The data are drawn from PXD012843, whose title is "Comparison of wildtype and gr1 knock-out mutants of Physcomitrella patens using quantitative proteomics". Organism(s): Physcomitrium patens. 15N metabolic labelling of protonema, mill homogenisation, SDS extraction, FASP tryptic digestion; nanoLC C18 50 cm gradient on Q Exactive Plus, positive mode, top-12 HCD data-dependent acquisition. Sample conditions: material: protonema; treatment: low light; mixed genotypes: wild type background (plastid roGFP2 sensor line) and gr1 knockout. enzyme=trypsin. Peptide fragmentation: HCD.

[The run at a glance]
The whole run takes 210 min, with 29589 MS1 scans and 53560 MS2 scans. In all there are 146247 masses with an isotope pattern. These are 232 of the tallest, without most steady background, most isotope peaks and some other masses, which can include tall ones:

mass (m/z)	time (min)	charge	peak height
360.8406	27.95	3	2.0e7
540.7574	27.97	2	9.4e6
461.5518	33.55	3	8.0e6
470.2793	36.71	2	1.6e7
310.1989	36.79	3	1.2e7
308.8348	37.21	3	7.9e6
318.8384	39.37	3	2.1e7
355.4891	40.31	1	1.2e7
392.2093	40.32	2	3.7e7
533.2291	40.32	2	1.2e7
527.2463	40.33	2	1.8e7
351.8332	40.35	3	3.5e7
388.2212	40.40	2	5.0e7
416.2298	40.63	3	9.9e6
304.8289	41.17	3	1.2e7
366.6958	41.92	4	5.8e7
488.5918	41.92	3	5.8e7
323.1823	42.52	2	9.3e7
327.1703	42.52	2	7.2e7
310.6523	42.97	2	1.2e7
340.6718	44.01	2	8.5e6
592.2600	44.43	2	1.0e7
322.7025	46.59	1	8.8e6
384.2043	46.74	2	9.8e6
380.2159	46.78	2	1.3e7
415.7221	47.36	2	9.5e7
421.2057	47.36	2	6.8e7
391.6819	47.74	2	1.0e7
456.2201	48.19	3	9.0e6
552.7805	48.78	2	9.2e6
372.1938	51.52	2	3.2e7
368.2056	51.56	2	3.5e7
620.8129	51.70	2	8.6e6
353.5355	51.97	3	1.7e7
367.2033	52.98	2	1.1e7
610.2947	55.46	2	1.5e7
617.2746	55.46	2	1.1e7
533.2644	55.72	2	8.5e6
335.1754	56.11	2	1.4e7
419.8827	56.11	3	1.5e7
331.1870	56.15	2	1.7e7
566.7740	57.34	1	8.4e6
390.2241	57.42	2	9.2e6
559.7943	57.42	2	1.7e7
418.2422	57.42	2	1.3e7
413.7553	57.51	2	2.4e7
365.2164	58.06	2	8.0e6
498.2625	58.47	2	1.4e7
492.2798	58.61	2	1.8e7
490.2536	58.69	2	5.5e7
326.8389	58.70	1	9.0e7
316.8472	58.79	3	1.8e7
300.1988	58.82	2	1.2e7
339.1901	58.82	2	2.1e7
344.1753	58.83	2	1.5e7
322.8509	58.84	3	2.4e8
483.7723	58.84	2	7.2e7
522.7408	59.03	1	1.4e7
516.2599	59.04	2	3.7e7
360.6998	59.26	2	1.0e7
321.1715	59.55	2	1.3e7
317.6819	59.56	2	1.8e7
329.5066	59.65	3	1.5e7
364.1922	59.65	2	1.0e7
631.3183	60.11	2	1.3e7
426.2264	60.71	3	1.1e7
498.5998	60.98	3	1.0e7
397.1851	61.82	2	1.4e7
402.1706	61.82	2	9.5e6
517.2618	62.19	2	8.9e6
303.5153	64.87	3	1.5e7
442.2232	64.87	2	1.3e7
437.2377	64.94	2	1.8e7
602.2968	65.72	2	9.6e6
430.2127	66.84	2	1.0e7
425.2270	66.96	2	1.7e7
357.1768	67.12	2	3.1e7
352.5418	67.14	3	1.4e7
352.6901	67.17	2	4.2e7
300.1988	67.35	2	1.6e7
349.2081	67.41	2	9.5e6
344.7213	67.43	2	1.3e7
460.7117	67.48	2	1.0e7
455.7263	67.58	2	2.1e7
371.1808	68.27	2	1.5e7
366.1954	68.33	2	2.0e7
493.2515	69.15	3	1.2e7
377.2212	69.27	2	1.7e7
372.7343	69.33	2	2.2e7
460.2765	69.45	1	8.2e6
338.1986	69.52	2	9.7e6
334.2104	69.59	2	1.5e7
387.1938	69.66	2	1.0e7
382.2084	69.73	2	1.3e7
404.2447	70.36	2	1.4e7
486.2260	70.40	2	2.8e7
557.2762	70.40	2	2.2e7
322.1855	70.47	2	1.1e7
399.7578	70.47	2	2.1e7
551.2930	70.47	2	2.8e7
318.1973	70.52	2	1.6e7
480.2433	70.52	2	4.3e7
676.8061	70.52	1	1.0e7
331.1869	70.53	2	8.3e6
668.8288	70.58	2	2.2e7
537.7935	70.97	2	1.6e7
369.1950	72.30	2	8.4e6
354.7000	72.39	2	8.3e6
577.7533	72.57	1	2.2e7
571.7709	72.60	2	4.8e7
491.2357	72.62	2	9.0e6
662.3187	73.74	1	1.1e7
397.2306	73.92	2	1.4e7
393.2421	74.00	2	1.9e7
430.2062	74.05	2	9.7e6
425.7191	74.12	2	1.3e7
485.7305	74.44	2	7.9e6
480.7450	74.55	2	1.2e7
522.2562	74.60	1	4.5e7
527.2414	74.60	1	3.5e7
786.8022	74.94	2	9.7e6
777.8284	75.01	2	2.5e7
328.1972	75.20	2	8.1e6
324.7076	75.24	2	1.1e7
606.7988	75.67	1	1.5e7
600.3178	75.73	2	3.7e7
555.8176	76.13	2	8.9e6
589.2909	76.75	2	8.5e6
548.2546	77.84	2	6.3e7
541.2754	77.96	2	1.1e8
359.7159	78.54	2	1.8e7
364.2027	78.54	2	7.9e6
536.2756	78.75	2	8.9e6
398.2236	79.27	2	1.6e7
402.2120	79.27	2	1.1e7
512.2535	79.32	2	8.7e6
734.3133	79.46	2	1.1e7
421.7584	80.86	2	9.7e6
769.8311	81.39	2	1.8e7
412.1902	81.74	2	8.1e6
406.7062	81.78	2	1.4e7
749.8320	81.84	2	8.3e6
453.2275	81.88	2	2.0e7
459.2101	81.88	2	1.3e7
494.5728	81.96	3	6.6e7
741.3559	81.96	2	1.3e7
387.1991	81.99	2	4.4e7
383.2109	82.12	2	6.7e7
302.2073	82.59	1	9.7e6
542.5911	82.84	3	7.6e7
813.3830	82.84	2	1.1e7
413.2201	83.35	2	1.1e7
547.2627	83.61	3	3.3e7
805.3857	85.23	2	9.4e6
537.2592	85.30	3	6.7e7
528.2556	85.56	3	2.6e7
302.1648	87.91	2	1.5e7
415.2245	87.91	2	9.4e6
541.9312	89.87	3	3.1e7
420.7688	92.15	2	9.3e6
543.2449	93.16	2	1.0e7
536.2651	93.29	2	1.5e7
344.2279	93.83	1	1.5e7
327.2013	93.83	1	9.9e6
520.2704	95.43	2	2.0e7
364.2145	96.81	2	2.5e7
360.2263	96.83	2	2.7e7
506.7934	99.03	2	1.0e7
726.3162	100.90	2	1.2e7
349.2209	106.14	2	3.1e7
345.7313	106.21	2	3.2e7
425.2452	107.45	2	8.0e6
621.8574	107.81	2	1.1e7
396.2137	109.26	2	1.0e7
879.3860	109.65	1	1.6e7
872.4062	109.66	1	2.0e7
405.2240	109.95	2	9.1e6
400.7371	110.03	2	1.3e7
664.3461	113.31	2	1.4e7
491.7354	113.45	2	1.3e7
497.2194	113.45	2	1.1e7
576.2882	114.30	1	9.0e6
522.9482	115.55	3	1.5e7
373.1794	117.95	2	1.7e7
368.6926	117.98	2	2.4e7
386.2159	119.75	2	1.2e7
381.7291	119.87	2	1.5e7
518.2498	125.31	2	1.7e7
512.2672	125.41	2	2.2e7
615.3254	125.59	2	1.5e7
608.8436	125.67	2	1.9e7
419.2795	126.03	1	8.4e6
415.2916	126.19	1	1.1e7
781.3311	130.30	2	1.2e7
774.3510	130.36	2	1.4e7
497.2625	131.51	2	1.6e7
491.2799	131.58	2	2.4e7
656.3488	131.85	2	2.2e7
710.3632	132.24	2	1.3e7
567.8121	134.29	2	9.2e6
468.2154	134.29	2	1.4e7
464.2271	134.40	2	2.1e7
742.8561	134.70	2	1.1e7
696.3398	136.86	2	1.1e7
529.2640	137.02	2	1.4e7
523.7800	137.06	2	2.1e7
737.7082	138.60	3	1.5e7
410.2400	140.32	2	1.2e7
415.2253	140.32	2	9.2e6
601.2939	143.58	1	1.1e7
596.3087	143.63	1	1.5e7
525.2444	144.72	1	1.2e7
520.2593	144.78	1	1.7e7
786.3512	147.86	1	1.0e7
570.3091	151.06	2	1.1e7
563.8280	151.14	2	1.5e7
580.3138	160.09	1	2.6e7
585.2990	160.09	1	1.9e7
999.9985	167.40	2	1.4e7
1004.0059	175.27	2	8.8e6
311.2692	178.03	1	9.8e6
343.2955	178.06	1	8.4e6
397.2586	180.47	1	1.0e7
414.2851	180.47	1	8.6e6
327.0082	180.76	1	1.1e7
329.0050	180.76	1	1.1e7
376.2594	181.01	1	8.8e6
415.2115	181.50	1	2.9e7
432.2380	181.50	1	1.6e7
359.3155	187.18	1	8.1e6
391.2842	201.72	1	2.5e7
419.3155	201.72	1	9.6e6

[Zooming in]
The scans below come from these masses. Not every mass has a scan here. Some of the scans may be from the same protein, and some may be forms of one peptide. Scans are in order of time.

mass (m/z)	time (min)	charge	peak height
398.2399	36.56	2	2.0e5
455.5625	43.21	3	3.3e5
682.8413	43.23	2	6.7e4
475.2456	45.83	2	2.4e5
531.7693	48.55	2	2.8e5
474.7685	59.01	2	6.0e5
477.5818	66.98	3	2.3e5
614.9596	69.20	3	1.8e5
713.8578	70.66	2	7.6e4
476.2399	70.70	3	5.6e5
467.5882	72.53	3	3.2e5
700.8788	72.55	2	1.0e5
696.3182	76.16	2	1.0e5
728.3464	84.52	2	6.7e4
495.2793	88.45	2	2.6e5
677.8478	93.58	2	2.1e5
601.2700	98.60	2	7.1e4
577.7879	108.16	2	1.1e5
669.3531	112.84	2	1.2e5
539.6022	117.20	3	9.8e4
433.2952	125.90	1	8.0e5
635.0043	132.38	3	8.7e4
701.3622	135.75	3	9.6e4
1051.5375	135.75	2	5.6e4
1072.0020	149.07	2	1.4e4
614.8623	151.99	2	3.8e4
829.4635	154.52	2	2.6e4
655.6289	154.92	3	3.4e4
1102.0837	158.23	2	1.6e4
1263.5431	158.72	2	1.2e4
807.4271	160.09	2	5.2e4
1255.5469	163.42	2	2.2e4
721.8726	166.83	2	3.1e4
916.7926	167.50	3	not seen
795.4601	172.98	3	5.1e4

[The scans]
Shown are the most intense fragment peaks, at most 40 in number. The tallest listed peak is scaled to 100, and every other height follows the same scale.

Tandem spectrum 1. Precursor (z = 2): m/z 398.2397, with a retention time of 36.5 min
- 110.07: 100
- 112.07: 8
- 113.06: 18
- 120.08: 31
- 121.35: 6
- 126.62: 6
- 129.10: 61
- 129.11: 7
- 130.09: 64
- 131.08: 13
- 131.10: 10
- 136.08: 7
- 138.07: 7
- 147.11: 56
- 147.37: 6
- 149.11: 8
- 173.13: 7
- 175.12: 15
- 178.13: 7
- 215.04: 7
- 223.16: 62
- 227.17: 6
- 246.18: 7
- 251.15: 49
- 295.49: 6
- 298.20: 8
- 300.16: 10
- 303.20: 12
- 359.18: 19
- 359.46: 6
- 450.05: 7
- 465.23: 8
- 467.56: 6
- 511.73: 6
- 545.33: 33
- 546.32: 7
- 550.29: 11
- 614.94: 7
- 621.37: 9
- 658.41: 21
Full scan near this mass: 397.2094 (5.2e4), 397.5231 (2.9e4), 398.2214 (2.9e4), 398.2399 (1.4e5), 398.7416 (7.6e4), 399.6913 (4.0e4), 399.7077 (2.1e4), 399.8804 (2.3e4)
Fragment assignments:
* 110.07 = H immonium
* 129.10 = y1-18
* 130.09 = y1-17
* 147.11 = y1
* 223.16 = a2
* 227.17 = internal II
* 246.18 = y2
* 251.15 = b2
* 300.16 = internal IEG
* 303.20 = y3
* 545.33 = y5
* 550.29 = b5
* 658.41 = y6
Shortlist:
  HIIEGVK (60%)
  HLELGVK (35%)
The evidence is split between these peptides.

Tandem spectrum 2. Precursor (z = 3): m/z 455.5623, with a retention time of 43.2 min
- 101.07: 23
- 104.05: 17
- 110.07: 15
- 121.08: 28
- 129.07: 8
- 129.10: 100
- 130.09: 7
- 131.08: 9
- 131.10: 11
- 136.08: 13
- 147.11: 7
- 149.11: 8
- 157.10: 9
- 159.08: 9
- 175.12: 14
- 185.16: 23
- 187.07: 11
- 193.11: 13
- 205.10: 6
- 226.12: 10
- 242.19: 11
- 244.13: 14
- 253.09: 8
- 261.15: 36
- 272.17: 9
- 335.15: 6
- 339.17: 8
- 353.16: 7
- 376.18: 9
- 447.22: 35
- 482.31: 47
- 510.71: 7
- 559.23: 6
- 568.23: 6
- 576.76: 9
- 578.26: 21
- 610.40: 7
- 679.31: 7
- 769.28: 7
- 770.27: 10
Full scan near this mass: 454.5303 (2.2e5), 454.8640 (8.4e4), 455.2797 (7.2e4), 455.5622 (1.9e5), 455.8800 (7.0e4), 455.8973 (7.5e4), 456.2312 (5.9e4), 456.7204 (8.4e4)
Fragment assignments:
* 104.05 = M immonium
* 129.10 = y1-18
* 130.09 = y1-17
* 131.08 = y2^2
* 147.11 = y1
* 185.16 = a2
* 244.13 = y2-17
* 261.15 = y2
* 376.18 = y3
* 447.22 = y4
* 576.76 = y10^2
* 578.26 = y5
* 679.31 = y6
Shortlist:
  VLKDETTMADNK (99%)

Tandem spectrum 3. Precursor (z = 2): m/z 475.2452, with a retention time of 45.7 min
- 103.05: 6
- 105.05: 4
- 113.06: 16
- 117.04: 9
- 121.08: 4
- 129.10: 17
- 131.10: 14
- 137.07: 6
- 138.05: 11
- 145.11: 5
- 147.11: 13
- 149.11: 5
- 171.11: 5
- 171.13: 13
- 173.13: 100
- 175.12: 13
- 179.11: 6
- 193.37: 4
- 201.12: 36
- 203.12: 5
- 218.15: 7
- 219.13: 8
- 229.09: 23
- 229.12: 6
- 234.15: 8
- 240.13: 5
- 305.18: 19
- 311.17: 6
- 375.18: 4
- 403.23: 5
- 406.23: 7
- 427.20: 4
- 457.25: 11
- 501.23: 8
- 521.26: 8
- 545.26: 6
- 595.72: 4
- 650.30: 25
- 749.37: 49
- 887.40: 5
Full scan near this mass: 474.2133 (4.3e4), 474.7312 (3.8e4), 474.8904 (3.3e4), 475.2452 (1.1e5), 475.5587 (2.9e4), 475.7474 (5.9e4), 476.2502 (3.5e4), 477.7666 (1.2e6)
Fragment assignments:
* 129.10 = y1-18
* 147.11 = y1
* 173.13 = a2
* 201.12 = b2
* 229.12 = internal VE
* 234.15 = y2
* 305.18 = y3
* 375.18 = y7^2
* 406.23 = y4
* 521.26 = y5
* 650.30 = y6
* 749.37 = y7
Shortlist:
  SLVEDTASK (99%)

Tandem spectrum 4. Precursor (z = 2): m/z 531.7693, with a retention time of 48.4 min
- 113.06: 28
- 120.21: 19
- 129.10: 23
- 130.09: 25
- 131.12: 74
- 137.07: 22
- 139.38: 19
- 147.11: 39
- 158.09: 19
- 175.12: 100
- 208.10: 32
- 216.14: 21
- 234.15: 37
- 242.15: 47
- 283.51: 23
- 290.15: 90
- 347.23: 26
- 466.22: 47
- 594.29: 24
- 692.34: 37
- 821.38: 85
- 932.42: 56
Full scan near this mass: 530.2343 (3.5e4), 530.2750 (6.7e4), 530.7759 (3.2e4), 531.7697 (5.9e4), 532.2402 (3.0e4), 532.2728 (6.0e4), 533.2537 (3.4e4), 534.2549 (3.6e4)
Fragment assignments:
* 129.10 = y1-18
* 130.09 = y1-17
* 147.11 = y1
* 216.14 = y2-18
* 234.15 = y2
* 242.15 = b2
* 347.23 = y3
* 466.22 = y8-18^2
* 692.34 = y6
* 821.38 = y7
* 932.42 = y8-17
Shortlist:
  LQESEELSK (95%)

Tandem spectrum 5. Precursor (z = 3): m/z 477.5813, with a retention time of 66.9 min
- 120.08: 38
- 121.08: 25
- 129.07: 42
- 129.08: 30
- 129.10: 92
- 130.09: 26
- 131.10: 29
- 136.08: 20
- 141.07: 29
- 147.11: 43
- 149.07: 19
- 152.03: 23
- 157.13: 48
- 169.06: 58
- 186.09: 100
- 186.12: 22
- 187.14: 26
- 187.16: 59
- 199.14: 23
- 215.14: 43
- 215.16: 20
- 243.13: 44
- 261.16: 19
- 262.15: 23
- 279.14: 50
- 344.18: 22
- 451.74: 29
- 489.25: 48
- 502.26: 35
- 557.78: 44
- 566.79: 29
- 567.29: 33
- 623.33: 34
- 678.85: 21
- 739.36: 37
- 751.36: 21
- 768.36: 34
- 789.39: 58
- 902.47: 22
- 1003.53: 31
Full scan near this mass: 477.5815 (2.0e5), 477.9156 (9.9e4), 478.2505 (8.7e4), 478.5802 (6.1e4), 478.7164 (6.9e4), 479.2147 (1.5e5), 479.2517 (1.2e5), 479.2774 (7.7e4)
Fragment assignments:
* 129.10 = y1-18
* 130.09 = y1-17
* 147.11 = y1
* 169.06 = b2-17
* 186.09 = b2
* 344.18 = internal IET
* 451.74 = y9^2
* 489.25 = y5
* 502.26 = y10^2
* 557.78 = y11-18^2
* 566.79 = y11^2
* 567.29 = y11^2 iso1
* 623.33 = y12^2
* 678.85 = y13-17^2
* 789.39 = y8
* 902.47 = y9
* 1003.53 = y10
Shortlist:
  GQIETLGDKPGGMK (99%)

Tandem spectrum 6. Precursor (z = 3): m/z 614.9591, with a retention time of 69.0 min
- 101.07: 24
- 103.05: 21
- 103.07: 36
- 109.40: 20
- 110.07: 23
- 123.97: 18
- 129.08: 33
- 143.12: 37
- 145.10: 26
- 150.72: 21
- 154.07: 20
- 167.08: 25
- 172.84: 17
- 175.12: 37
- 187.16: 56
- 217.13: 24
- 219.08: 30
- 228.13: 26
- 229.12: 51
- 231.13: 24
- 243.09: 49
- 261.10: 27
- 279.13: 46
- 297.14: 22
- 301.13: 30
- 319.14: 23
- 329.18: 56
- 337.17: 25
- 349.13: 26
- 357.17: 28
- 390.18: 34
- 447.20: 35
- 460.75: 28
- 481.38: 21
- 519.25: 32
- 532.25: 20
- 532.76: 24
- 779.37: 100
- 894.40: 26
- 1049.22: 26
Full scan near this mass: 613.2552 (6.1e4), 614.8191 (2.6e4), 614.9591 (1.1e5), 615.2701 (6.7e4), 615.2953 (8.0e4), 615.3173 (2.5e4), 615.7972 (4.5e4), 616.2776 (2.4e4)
Fragment assignments:
* 110.07 = H immonium
* 143.12 = a2
* 175.12 = y1
* 228.13 = b3
* 390.18 = y7^2
* 519.25 = y5
* 532.25 = b10^2
* 779.37 = y7
* 894.40 = y8
Shortlist:
  GLGM[+15.9949]HVISHDPYASADR via the M+1 peak (65%)

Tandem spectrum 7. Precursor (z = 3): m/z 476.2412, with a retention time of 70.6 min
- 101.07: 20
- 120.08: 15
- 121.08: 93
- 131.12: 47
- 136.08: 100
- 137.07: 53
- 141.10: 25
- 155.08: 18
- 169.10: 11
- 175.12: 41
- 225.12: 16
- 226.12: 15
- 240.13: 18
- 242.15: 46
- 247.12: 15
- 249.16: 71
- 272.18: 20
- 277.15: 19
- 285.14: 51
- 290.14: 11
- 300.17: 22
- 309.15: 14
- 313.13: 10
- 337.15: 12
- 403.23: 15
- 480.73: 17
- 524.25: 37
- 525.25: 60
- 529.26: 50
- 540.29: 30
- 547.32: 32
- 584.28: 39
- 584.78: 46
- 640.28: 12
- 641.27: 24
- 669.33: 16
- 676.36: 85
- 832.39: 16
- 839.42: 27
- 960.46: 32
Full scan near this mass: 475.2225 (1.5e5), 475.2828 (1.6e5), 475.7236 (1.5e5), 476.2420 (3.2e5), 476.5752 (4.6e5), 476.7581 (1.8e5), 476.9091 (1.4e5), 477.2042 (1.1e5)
Fragment assignments:
* 101.07 = Q immonium
* 136.08 = Y immonium
* 175.12 = y1
* 225.12 = b2-17
* 226.12 = internal PGA
* 242.15 = b2
* 290.14 = y2
* 403.23 = y3
* 480.73 = y8^2
* 529.26 = y9^2
* 540.29 = y4
* 584.28 = y10-18^2
* 584.78 = y10-17^2
* 669.33 = y5
* 832.39 = y6
* 960.46 = y8
Shortlist:
  LQQPGAYEHLDR (99%)

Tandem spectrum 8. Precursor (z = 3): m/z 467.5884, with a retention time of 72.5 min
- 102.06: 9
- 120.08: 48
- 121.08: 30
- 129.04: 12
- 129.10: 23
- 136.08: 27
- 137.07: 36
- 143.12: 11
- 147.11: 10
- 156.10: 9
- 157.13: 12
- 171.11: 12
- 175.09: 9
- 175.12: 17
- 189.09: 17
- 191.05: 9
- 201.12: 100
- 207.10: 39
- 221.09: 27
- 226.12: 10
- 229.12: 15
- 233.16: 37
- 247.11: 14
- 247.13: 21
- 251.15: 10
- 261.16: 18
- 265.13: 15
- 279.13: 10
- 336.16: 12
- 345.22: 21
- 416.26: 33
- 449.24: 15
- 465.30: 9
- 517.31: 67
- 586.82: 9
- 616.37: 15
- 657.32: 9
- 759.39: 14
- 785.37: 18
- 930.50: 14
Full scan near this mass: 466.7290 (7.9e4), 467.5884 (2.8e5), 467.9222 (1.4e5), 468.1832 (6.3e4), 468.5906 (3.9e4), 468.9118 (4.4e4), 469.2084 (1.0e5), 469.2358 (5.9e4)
Fragment assignments:
* 102.06 = E immonium
* 175.12 = y1
* 201.12 = a2
* 229.12 = b2
* 345.22 = y3
* 416.26 = y4
* 517.31 = y5
* 586.82 = y11^2
* 616.37 = y6
* 657.32 = b6
* 785.37 = b7
* 930.50 = y9
Shortlist:
  DINKGEQVTAGLR (99%)

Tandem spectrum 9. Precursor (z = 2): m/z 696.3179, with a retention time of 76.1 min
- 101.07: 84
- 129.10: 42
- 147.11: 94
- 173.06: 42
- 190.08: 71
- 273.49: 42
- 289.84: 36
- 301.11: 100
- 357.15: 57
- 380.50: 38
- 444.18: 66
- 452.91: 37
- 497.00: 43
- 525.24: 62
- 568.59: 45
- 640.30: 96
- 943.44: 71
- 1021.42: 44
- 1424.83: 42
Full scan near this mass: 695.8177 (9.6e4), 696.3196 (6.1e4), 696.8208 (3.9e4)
Fragment assignments:
* 101.07 = Q immonium
* 173.06 = b2
* 301.11 = b3
* 357.15 = y4
* 444.18 = y5
* 525.24 = y6-18
* 640.30 = y7
* 943.44 = y10
Shortlist:
  DGQFTTTPVSHSGG via the M+1 peak (90%)

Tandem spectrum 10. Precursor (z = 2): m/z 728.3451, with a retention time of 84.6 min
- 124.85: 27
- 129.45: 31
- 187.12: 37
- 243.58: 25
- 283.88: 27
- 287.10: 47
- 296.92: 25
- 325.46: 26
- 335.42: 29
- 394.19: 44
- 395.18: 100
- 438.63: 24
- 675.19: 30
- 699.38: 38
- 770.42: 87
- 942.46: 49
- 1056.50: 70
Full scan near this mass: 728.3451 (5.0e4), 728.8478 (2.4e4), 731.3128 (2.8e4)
Fragment assignments:
* 287.10 = b3
* 699.38 = y6
* 770.42 = y7
* 942.46 = y9
* 1056.50 = y10
Shortlist:
  GDNINGDAPNLEAR (90%)

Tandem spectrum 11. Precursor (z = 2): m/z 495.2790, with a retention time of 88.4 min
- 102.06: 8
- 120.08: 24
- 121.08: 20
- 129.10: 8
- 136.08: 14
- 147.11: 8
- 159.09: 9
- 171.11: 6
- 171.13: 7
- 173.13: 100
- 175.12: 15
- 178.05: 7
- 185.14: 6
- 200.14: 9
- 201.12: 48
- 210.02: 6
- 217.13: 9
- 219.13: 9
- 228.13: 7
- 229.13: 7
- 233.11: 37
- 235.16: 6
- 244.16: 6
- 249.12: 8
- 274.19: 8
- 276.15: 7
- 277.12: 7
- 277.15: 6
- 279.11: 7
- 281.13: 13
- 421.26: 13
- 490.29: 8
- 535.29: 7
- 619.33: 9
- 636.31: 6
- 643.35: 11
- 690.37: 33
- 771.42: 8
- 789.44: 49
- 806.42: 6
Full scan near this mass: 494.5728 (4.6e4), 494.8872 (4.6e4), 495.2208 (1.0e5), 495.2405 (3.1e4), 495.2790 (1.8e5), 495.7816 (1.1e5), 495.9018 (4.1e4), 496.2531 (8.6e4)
Fragment assignments:
* 102.06 = E immonium
* 129.10 = y1-18
* 147.11 = y1
* 171.11 = internal VA
* 173.13 = a2
* 201.12 = b2
* 276.15 = y2
* 490.29 = y4
* 619.33 = y5
* 690.37 = y6
* 771.42 = y7-18
* 789.44 = y7
Shortlist:
  SLVAETLEK (99%)

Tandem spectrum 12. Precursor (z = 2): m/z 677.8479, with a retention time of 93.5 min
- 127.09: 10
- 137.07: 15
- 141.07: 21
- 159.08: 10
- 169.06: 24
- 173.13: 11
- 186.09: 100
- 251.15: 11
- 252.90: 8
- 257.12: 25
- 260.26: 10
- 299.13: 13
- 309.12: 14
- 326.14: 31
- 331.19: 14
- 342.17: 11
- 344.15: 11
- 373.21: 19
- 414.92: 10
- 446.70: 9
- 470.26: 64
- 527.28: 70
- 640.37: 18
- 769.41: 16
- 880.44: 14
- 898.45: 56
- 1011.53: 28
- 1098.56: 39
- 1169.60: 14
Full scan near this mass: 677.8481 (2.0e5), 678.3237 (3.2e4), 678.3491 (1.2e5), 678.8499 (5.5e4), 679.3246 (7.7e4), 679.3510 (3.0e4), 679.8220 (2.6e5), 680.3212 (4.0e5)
Fragment assignments:
* 141.07 = internal AS-18
* 159.08 = internal AS
* 169.06 = b2-17
* 186.09 = b2
* 257.12 = b3
* 326.14 = b4-18
* 344.15 = b4
* 373.21 = y3
* 470.26 = y4
* 527.28 = y5
* 640.37 = y6
* 769.41 = y7
* 880.44 = y8-18
* 898.45 = y8
* 1011.53 = y9
* 1098.56 = y10
* 1169.60 = y11
Shortlist:
  ANASIEEIGPPEK (99%)

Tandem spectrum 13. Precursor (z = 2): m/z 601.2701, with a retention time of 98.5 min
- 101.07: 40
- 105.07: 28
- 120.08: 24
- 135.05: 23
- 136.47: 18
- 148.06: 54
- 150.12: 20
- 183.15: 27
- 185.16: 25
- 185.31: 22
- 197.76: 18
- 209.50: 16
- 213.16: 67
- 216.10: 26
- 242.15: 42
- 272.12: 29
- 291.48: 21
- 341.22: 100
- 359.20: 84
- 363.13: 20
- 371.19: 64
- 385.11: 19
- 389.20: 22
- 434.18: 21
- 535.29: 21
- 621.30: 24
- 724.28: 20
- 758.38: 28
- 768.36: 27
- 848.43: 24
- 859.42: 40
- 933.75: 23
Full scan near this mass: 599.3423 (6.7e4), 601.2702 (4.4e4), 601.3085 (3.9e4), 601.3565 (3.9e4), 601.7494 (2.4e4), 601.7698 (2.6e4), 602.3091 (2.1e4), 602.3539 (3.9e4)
Fragment assignments:
* 101.07 = Q immonium
* 120.08 = F immonium
* 216.10 = b2
* 359.20 = y3
* 363.13 = b3
* 434.18 = b4
* 621.30 = y5
* 768.36 = y6
Shortlist:
  SQM[+15.9949]AFFDPSR (99%)

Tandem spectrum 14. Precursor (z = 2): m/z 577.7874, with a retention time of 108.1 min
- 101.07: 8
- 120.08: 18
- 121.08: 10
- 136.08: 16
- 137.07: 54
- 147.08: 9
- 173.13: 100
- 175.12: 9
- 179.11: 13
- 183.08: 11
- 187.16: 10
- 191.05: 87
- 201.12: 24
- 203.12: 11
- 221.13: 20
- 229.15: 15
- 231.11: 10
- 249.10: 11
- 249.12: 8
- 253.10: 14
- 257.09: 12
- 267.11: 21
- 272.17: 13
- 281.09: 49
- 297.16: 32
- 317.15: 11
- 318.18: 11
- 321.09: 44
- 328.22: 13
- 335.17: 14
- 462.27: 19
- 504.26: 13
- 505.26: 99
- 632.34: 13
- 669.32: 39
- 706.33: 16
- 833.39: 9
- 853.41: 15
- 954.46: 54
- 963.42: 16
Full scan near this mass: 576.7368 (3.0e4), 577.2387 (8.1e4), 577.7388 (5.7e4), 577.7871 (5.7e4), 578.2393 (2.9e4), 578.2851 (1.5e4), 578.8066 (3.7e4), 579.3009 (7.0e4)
Fragment assignments:
* 120.08 = F immonium
* 173.13 = a2
* 175.12 = y1
* 201.12 = b2
* 462.27 = y4
* 706.33 = y6
* 853.41 = y7
* 954.46 = y8
Shortlist:
  TVTFEDLSSR (99%)

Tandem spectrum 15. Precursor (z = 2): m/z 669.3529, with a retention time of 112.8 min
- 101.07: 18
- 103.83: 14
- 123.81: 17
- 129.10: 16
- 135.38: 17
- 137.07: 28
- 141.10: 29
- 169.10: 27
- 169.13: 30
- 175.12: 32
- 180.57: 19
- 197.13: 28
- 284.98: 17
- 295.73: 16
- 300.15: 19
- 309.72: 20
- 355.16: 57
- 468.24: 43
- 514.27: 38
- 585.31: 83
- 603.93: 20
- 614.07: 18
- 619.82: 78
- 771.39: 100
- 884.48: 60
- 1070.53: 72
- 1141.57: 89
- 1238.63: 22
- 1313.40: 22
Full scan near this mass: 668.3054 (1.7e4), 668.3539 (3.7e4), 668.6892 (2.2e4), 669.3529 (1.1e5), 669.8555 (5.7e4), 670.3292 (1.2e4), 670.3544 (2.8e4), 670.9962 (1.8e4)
Fragment assignments:
* 141.10 = internal PA-28
* 169.10 = internal PA
* 169.13 = a2
* 175.12 = y1
* 197.13 = b2
* 300.15 = internal GEL
* 355.16 = internal PAGE
* 468.24 = internal PAGEL
* 514.27 = y5
* 585.31 = y6
* 619.82 = y12^2
* 771.39 = y7
* 884.48 = y8
* 1070.53 = y10
* 1141.57 = y11
* 1238.63 = y12
Shortlist:
  VPAGELWAGNPAR (99%)

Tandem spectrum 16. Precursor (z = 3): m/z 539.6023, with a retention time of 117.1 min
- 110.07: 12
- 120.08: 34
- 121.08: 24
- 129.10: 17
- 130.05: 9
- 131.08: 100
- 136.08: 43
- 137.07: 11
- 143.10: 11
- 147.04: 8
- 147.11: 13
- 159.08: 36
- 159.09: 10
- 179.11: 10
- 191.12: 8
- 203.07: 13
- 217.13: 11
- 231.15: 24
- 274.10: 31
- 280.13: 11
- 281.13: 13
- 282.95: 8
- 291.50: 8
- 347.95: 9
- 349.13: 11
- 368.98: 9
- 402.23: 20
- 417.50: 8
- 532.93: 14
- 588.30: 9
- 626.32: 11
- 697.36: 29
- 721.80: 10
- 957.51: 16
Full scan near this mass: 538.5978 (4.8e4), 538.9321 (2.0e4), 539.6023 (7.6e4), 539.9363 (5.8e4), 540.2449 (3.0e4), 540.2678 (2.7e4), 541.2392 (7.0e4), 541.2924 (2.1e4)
Fragment assignments:
* 110.07 = H immonium
* 120.08 = F immonium
* 129.10 = y1-18
* 131.08 = a2
* 147.11 = y1
* 159.08 = b2
* 203.07 = internal SD
* 274.10 = internal ASD
* 402.23 = y4
* 626.32 = y6
* 697.36 = y7
* 957.51 = y9
Shortlist:
  SASDAIDFIASHPSAK (90%)

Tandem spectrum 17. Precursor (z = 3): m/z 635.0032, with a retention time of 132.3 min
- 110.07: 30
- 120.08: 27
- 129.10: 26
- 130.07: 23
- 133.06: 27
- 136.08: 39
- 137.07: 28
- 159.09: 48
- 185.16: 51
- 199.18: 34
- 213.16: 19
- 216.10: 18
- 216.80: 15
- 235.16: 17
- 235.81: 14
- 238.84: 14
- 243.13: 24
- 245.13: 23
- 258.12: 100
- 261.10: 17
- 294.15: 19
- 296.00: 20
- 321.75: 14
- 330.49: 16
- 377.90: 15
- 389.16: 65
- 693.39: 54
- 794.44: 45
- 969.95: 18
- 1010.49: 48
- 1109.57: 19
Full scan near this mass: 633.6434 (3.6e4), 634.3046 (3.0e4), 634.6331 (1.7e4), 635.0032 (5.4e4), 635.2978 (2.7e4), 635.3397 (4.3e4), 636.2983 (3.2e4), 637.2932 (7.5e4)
Fragment assignments:
* 110.07 = H immonium
* 120.08 = F immonium
* 129.10 = y1-18
* 136.08 = Y immonium
* 185.16 = a2
* 213.16 = b2
* 216.10 = internal TGG
* 294.15 = internal VGH
* 693.39 = y7
* 794.44 = y8
* 1010.49 = b9
* 1109.57 = b10
Shortlist:
  VLVGHPDYEVTGGTAIFK (60%)

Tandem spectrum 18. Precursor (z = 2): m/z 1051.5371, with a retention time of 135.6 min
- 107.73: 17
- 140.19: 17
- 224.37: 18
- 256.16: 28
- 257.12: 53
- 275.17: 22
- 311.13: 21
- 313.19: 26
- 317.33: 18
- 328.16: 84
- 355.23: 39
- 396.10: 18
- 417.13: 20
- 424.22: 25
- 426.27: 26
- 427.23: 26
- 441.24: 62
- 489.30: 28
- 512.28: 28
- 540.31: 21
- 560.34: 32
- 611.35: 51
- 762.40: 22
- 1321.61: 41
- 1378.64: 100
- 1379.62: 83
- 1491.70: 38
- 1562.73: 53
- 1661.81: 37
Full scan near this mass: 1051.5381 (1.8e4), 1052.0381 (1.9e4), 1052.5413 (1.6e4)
Fragment assignments:
* 256.16 = internal AAI
* 257.12 = b3
* 275.17 = y2
* 311.13 = b4-17
* 328.16 = b4
* 355.23 = internal AAIV
* 424.22 = b5-17
* 441.24 = b5
* 489.30 = y4
* 540.31 = b6
* 560.34 = y5
* 611.35 = b7
* 762.40 = y7
* 1321.61 = y12
* 1378.64 = y13
* 1491.70 = y14
* 1562.73 = y15
* 1661.81 = y16
Shortlist:
  GQAAIVAIGTDEDVSDATIQK (99%)

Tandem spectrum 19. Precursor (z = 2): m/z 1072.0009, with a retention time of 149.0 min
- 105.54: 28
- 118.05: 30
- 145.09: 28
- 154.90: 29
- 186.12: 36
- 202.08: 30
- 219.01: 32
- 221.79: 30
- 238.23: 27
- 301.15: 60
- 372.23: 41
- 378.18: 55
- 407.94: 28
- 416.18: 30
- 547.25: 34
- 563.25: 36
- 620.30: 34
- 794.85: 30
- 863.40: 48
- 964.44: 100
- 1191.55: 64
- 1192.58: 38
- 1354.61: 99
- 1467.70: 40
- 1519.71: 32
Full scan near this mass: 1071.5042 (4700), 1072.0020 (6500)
Fragment assignments:
* 301.15 = b3
* 378.18 = y3
* 620.30 = y5
* 863.40 = y7
* 964.44 = y8
* 1191.55 = y10
* 1354.61 = y11
* 1467.70 = y12
Shortlist:
  VSNVDC[+57.0215]IYNLTNEELC[+57.0215]AK via the M+1 peak (90%)

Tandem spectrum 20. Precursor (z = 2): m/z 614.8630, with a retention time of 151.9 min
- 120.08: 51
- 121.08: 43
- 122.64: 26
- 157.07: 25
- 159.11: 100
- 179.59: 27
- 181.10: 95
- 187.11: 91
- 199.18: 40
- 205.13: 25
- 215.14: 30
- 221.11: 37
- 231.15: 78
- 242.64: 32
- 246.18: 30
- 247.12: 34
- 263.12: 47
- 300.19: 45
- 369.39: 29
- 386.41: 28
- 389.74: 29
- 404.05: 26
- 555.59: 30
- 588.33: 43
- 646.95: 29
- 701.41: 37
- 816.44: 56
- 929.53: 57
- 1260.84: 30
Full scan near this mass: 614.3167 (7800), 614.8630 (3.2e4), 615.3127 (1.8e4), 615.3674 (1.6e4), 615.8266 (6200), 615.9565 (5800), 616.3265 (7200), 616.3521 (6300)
Fragment assignments:
* 159.11 = a2
* 187.11 = b2
* 246.18 = y2
* 300.19 = b3
* 588.33 = y6
* 701.41 = y7
* 816.44 = y8
* 929.53 = y9
Shortlist:
  SVLLDIGADVVK (99%)

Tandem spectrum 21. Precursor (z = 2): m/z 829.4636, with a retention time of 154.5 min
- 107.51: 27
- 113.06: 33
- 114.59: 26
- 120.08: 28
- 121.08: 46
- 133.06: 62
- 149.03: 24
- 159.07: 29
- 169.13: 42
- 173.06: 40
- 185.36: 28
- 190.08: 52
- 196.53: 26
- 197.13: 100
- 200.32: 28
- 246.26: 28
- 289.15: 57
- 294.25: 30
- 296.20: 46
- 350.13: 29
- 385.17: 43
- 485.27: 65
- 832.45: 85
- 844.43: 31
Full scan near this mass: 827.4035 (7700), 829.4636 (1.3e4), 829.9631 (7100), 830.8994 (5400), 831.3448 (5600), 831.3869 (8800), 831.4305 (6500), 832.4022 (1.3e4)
Fragment assignments:
* 133.06 = y1
* 173.06 = y2-17
* 190.08 = y2
* 289.15 = y3
* 296.20 = internal PVV
* 485.27 = y5
* 832.45 = b8
Shortlist:
  YKGEIAAVVLEPVVGN (90%)

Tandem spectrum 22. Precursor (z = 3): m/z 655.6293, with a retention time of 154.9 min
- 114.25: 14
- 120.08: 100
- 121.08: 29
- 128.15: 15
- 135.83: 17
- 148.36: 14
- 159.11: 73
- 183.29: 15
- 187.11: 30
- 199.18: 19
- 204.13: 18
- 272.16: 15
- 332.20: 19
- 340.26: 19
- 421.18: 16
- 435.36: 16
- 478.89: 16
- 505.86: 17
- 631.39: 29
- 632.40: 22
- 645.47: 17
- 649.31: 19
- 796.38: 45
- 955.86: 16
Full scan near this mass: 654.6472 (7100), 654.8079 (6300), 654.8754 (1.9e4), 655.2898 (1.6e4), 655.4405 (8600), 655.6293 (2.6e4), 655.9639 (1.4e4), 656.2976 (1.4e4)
Fragment assignments:
* 120.08 = F immonium
* 159.11 = a2
* 187.11 = b2
* 204.13 = y2
* 332.20 = y4
* 649.31 = y7
* 796.38 = y8
Shortlist:
  SVGGGDDAFNTFFSETGAGK via the M+1 peak (90%)

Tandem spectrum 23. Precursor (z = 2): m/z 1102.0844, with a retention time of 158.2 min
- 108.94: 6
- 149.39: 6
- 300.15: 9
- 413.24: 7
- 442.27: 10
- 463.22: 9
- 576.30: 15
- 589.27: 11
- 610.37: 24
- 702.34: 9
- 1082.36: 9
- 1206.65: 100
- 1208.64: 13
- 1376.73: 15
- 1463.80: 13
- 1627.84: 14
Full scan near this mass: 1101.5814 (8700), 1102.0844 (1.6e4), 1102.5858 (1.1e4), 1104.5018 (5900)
Fragment assignments:
* 300.15 = b3
* 442.27 = y4
* 463.22 = b4
* 576.30 = b5
* 610.37 = y6
* 1206.65 = y12
* 1376.73 = y14
* 1463.80 = y15
Shortlist:
  AVEYLYSGIPEAAEVPAPVAR via the M+1 peak (90%)

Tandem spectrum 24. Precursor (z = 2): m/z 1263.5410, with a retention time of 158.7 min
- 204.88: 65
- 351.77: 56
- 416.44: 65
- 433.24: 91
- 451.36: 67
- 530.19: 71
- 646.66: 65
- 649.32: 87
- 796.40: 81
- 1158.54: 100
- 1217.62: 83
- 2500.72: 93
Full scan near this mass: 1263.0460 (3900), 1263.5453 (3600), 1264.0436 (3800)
Fragment assignments:
* 433.24 = y5
* 530.19 = b5-18
* 649.32 = y7
* 796.40 = y8
* 1158.54 = y11
Shortlist:
  M[+15.9949]PSDTTVGGGDDAFNTFFSETGAGK via the M+1 peak (60%)

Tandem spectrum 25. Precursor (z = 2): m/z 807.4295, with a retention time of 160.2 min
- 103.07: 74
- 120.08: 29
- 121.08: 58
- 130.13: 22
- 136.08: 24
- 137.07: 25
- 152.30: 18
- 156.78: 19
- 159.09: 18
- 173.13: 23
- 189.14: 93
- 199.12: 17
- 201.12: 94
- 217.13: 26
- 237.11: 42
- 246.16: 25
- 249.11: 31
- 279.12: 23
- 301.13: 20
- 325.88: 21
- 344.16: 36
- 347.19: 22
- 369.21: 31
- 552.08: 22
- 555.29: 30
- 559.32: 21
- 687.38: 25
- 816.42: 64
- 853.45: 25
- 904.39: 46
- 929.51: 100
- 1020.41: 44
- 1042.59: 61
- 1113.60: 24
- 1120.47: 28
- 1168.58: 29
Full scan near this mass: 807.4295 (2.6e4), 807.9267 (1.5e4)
Fragment assignments:
* 201.12 = a2
* 246.16 = y2
* 344.16 = internal TNQ
* 559.32 = y5
* 687.38 = y6
* 816.42 = y7
* 929.51 = y8
* 1042.59 = y9
Shortlist:
  DITNQLLEQAEIAR (90%)

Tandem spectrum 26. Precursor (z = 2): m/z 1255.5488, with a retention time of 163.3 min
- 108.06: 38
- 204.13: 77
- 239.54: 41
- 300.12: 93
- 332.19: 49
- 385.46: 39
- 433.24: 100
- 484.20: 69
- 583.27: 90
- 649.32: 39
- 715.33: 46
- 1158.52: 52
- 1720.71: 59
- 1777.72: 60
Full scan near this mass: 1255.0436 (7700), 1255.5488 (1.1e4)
Fragment assignments:
* 204.13 = y2
* 300.12 = internal PSD
* 332.19 = y4
* 433.24 = y5
* 649.32 = y7
Shortlist:
  MPSDTTVGGGDDAFNTFFSETGAGK via the M+1 peak (60%)

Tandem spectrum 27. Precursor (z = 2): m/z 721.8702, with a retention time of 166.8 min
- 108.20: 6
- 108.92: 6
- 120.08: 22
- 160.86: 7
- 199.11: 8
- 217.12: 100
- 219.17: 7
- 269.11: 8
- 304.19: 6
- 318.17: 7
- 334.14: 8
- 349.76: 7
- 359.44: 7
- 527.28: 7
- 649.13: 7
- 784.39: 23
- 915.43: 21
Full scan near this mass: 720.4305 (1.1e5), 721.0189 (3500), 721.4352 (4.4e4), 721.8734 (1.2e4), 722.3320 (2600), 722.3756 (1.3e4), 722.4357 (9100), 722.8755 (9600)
Fragment assignments:
* 120.08 = F immonium
* 199.11 = y2-18
* 217.12 = y2
* 269.11 = internal HM
* 318.17 = y3
* 334.14 = b3
* 784.39 = b7
* 915.43 = b8
Shortlist:
  ADFISLHMPLTPT (90%)

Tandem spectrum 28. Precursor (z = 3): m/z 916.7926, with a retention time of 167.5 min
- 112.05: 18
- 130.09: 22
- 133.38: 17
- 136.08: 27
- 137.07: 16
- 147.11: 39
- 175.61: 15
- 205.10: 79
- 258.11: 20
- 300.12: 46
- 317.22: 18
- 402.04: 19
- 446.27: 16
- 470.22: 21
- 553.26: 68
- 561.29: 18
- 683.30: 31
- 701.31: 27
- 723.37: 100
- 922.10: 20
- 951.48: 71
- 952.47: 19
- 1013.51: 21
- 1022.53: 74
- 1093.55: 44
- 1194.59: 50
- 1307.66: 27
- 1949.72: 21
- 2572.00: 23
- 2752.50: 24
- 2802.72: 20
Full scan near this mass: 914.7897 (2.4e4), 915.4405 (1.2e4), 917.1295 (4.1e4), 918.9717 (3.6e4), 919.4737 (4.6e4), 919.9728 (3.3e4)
Fragment assignments:
* 130.09 = y1-17
* 136.08 = Y immonium
* 147.11 = y1
* 300.12 = internal PDS
* 317.22 = y3
* 446.27 = y4
* 470.22 = b5
* 553.26 = internal PDSPGV
* 723.37 = b8
* 951.48 = y8
* 1013.51 = y20^2
* 1022.53 = y9
* 1093.55 = y10
* 1194.59 = y11
* 1307.66 = y12
Shortlist:
  GLPDSPGVPSSSTASTLTAAYNDLEAVK (90%)

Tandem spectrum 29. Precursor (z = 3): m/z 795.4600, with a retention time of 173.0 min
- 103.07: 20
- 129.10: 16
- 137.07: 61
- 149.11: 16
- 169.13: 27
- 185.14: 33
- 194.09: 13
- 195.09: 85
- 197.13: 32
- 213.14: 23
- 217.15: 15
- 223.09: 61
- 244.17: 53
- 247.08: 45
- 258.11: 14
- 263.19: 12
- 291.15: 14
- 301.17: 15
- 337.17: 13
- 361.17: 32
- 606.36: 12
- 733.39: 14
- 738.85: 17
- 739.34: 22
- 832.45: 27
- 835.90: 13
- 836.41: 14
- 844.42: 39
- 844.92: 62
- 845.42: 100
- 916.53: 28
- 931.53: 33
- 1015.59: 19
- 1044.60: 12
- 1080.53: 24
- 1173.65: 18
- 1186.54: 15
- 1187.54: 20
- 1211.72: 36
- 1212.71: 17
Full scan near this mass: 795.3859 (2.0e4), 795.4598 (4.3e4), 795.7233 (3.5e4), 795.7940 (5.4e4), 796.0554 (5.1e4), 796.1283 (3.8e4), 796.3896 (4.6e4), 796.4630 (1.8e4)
Against scan 21, this peptide measures about 726.45 Da heavier. Shared peaks include scan 21's b8. Shifted by that mass: scan 21's y2 to 916.53 (y9 here), y3 to 1015.59 (y10 here), y5 to 1211.72 (y12 here).
Fragment assignments:
* 129.10 = y1-18
* 244.17 = y2
* 606.36 = y12^2
* 733.39 = b7
* 832.45 = b8
* 916.53 = y9
* 931.53 = b9
* 1015.59 = y10
* 1044.60 = b10
* 1173.65 = b11
* 1211.72 = y12
Shortlist:
  YKGEIAAVVLEPVVGNAGFIIPK (90%)

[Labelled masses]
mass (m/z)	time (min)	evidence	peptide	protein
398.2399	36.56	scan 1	HIIEGVK (uncertain)	Probable voltage-gated potassium channel subunit beta (A9SIQ5), if the peptide is right
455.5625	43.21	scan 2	VLKDETTMADNK	Ubiquitin receptor RAD23 (A0A7I4C9R7)
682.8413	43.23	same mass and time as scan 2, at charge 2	VLKDETTMADNK	Ubiquitin receptor RAD23 (A0A7I4C9R7)
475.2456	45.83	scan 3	SLVEDTASK	Uncharacterized protein (A0A2K1ISI1)
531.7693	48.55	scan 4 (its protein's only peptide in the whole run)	LQESEELSK	DJ-1/PfpI domain-containing protein (A0A2K1IVM9) (rests on one peptide)
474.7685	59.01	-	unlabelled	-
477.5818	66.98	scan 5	GQIETLGDKPGGMK	Elongation factor G, chloroplastic (A0A2K1JQF3)
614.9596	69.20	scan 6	GLGM[+15.9949]HVISHDPYASADR via the M+1 peak (uncertain)	D-3-phosphoglycerate dehydrogenase (A0A2K1L7G3), if the peptide is right
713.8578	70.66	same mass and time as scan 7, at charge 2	LQQPGAYEHLDR	a variant or close relative of glutamate-1-semialdehyde 2,1-aminomutase (A0A2K1J8C1)
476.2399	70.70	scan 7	LQQPGAYEHLDR	a variant or close relative of glutamate-1-semialdehyde 2,1-aminomutase (A0A2K1J8C1)
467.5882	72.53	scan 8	DINKGEQVTAGLR	Adenylyl cyclase-associated protein (A9T3S4)
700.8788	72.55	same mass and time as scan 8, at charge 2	DINKGEQVTAGLR	Adenylyl cyclase-associated protein (A9T3S4)
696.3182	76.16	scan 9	DGQFTTTPVSHSGG via the M+1 peak	Adenylyl cyclase-associated protein (A9T3S4)
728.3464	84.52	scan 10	GDNINGDAPNLEAR	Phospho-2-dehydro-3-deoxyheptonate aldolase (A0A2K1JHV8)
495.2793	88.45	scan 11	SLVAETLEK	Probable voltage-gated potassium channel subunit beta (A9SIQ5)
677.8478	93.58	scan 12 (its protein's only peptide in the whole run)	ANASIEEIGPPEK	PsbP C-terminal domain-containing protein (A0A2K1KMX7) (rests on one peptide)
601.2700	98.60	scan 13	SQM[+15.9949]AFFDPSR	sulfate adenylyltransferase (A0A2K1IUZ1)
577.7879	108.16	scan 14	TVTFEDLSSR	Phospho-2-dehydro-3-deoxyheptonate aldolase (A0A2K1JHV8)
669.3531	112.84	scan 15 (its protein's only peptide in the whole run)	VPAGELWAGNPAR	Uncharacterized protein (A0A2K1L793) (rests on one peptide)
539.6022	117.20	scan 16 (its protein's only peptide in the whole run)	SASDAIDFIASHPSAK	Acyl carrier protein (A9T388) (rests on one peptide)
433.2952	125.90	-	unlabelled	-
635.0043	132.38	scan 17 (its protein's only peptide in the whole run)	VLVGHPDYEVTGGTAIFK (uncertain)	ABC transporter domain-containing protein (A9SDL5), if the peptide is right (rests on one peptide)
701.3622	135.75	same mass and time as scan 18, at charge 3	GQAAIVAIGTDEDVSDATIQK	D-3-phosphoglycerate dehydrogenase (A0A2K1L7G3)
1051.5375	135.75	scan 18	GQAAIVAIGTDEDVSDATIQK	D-3-phosphoglycerate dehydrogenase (A0A2K1L7G3)
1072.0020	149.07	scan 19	VSNVDC[+57.0215]IYNLTNEELC[+57.0215]AK via the M+1 peak	D-3-phosphoglycerate dehydrogenase (A0A2K1L7G3)
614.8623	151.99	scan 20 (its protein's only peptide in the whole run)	SVLLDIGADVVK	Thiamine phosphate synthase (A0A7I4FCB2) (rests on one peptide)
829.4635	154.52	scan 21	YKGEIAAVVLEPVVGN	glutamate-1-semialdehyde 2,1-aminomutase (A0A2K1J8C1)
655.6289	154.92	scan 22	SVGGGDDAFNTFFSETGAGK via the M+1 peak	Tubulin alpha chain (A0A2K1KLU8)
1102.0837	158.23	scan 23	AVEYLYSGIPEAAEVPAPVAR via the M+1 peak	Ubiquitin receptor RAD23 (A0A7I4C9R7)
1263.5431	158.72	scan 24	M[+15.9949]PSDTTVGGGDDAFNTFFSETGAGK via the M+1 peak (uncertain)	a variant or close relative of Tubulin alpha chain (A0A2K1KLU8), if the peptide is right
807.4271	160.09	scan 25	DITNQLLEQAEIAR	Uncharacterized protein (A0A2K1ISI1)
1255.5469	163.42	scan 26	MPSDTTVGGGDDAFNTFFSETGAGK via the M+1 peak (uncertain)	a variant or close relative of Tubulin alpha chain (A0A2K1KLU8), if the peptide is right
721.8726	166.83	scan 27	ADFISLHMPLTPT	D-3-phosphoglycerate dehydrogenase (A0A2K1L7G3)
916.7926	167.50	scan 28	GLPDSPGVPSSSTASTLTAAYNDLEAVK	glutamate-1-semialdehyde 2,1-aminomutase (A0A2K1J8C1)
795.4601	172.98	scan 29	YKGEIAAVVLEPVVGNAGFIIPK	glutamate-1-semialdehyde 2,1-aminomutase (A0A2K1J8C1)

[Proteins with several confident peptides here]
- Scans 2 and 23: 2 peptides of Ubiquitin receptor RAD23 (LOC112274407, A0A7I4C9R7). These scans cover residues 52-63 and 190-210 of its 393 residues.
- Scans 3 and 25: 2 peptides of Uncharacterized protein (LOC112274091, A0A2K1ISI1). These scans cover residues 145-153 and 160-173 of its 346 residues.
- Scans 7, 21, 28 and 29: 4 peptides of glutamate-1-semialdehyde 2,1-aminomutase (LOC112293572, A0A2K1J8C1) or of its close relatives.
- Scans 8 and 9: 2 peptides of Adenylyl cyclase-associated protein (LOC112281372, A9T3S4). These scans cover residues 300-312 and 499-512 of its 512 residues.
- Scans 10 and 14: 2 peptides of Phospho-2-dehydro-3-deoxyheptonate aldolase (LOC112291063, A0A2K1JHV8). These scans cover residues 243-256 and 519-528 of its 580 residues.
- Scans 18, 19 and 27: 3 peptides of D-3-phosphoglycerate dehydrogenase (LOC112283302, A0A2K1L7G3). These scans cover residues 223-240, 397-409 and 714-734 of its 749 residues. Scan 6 may belong here too.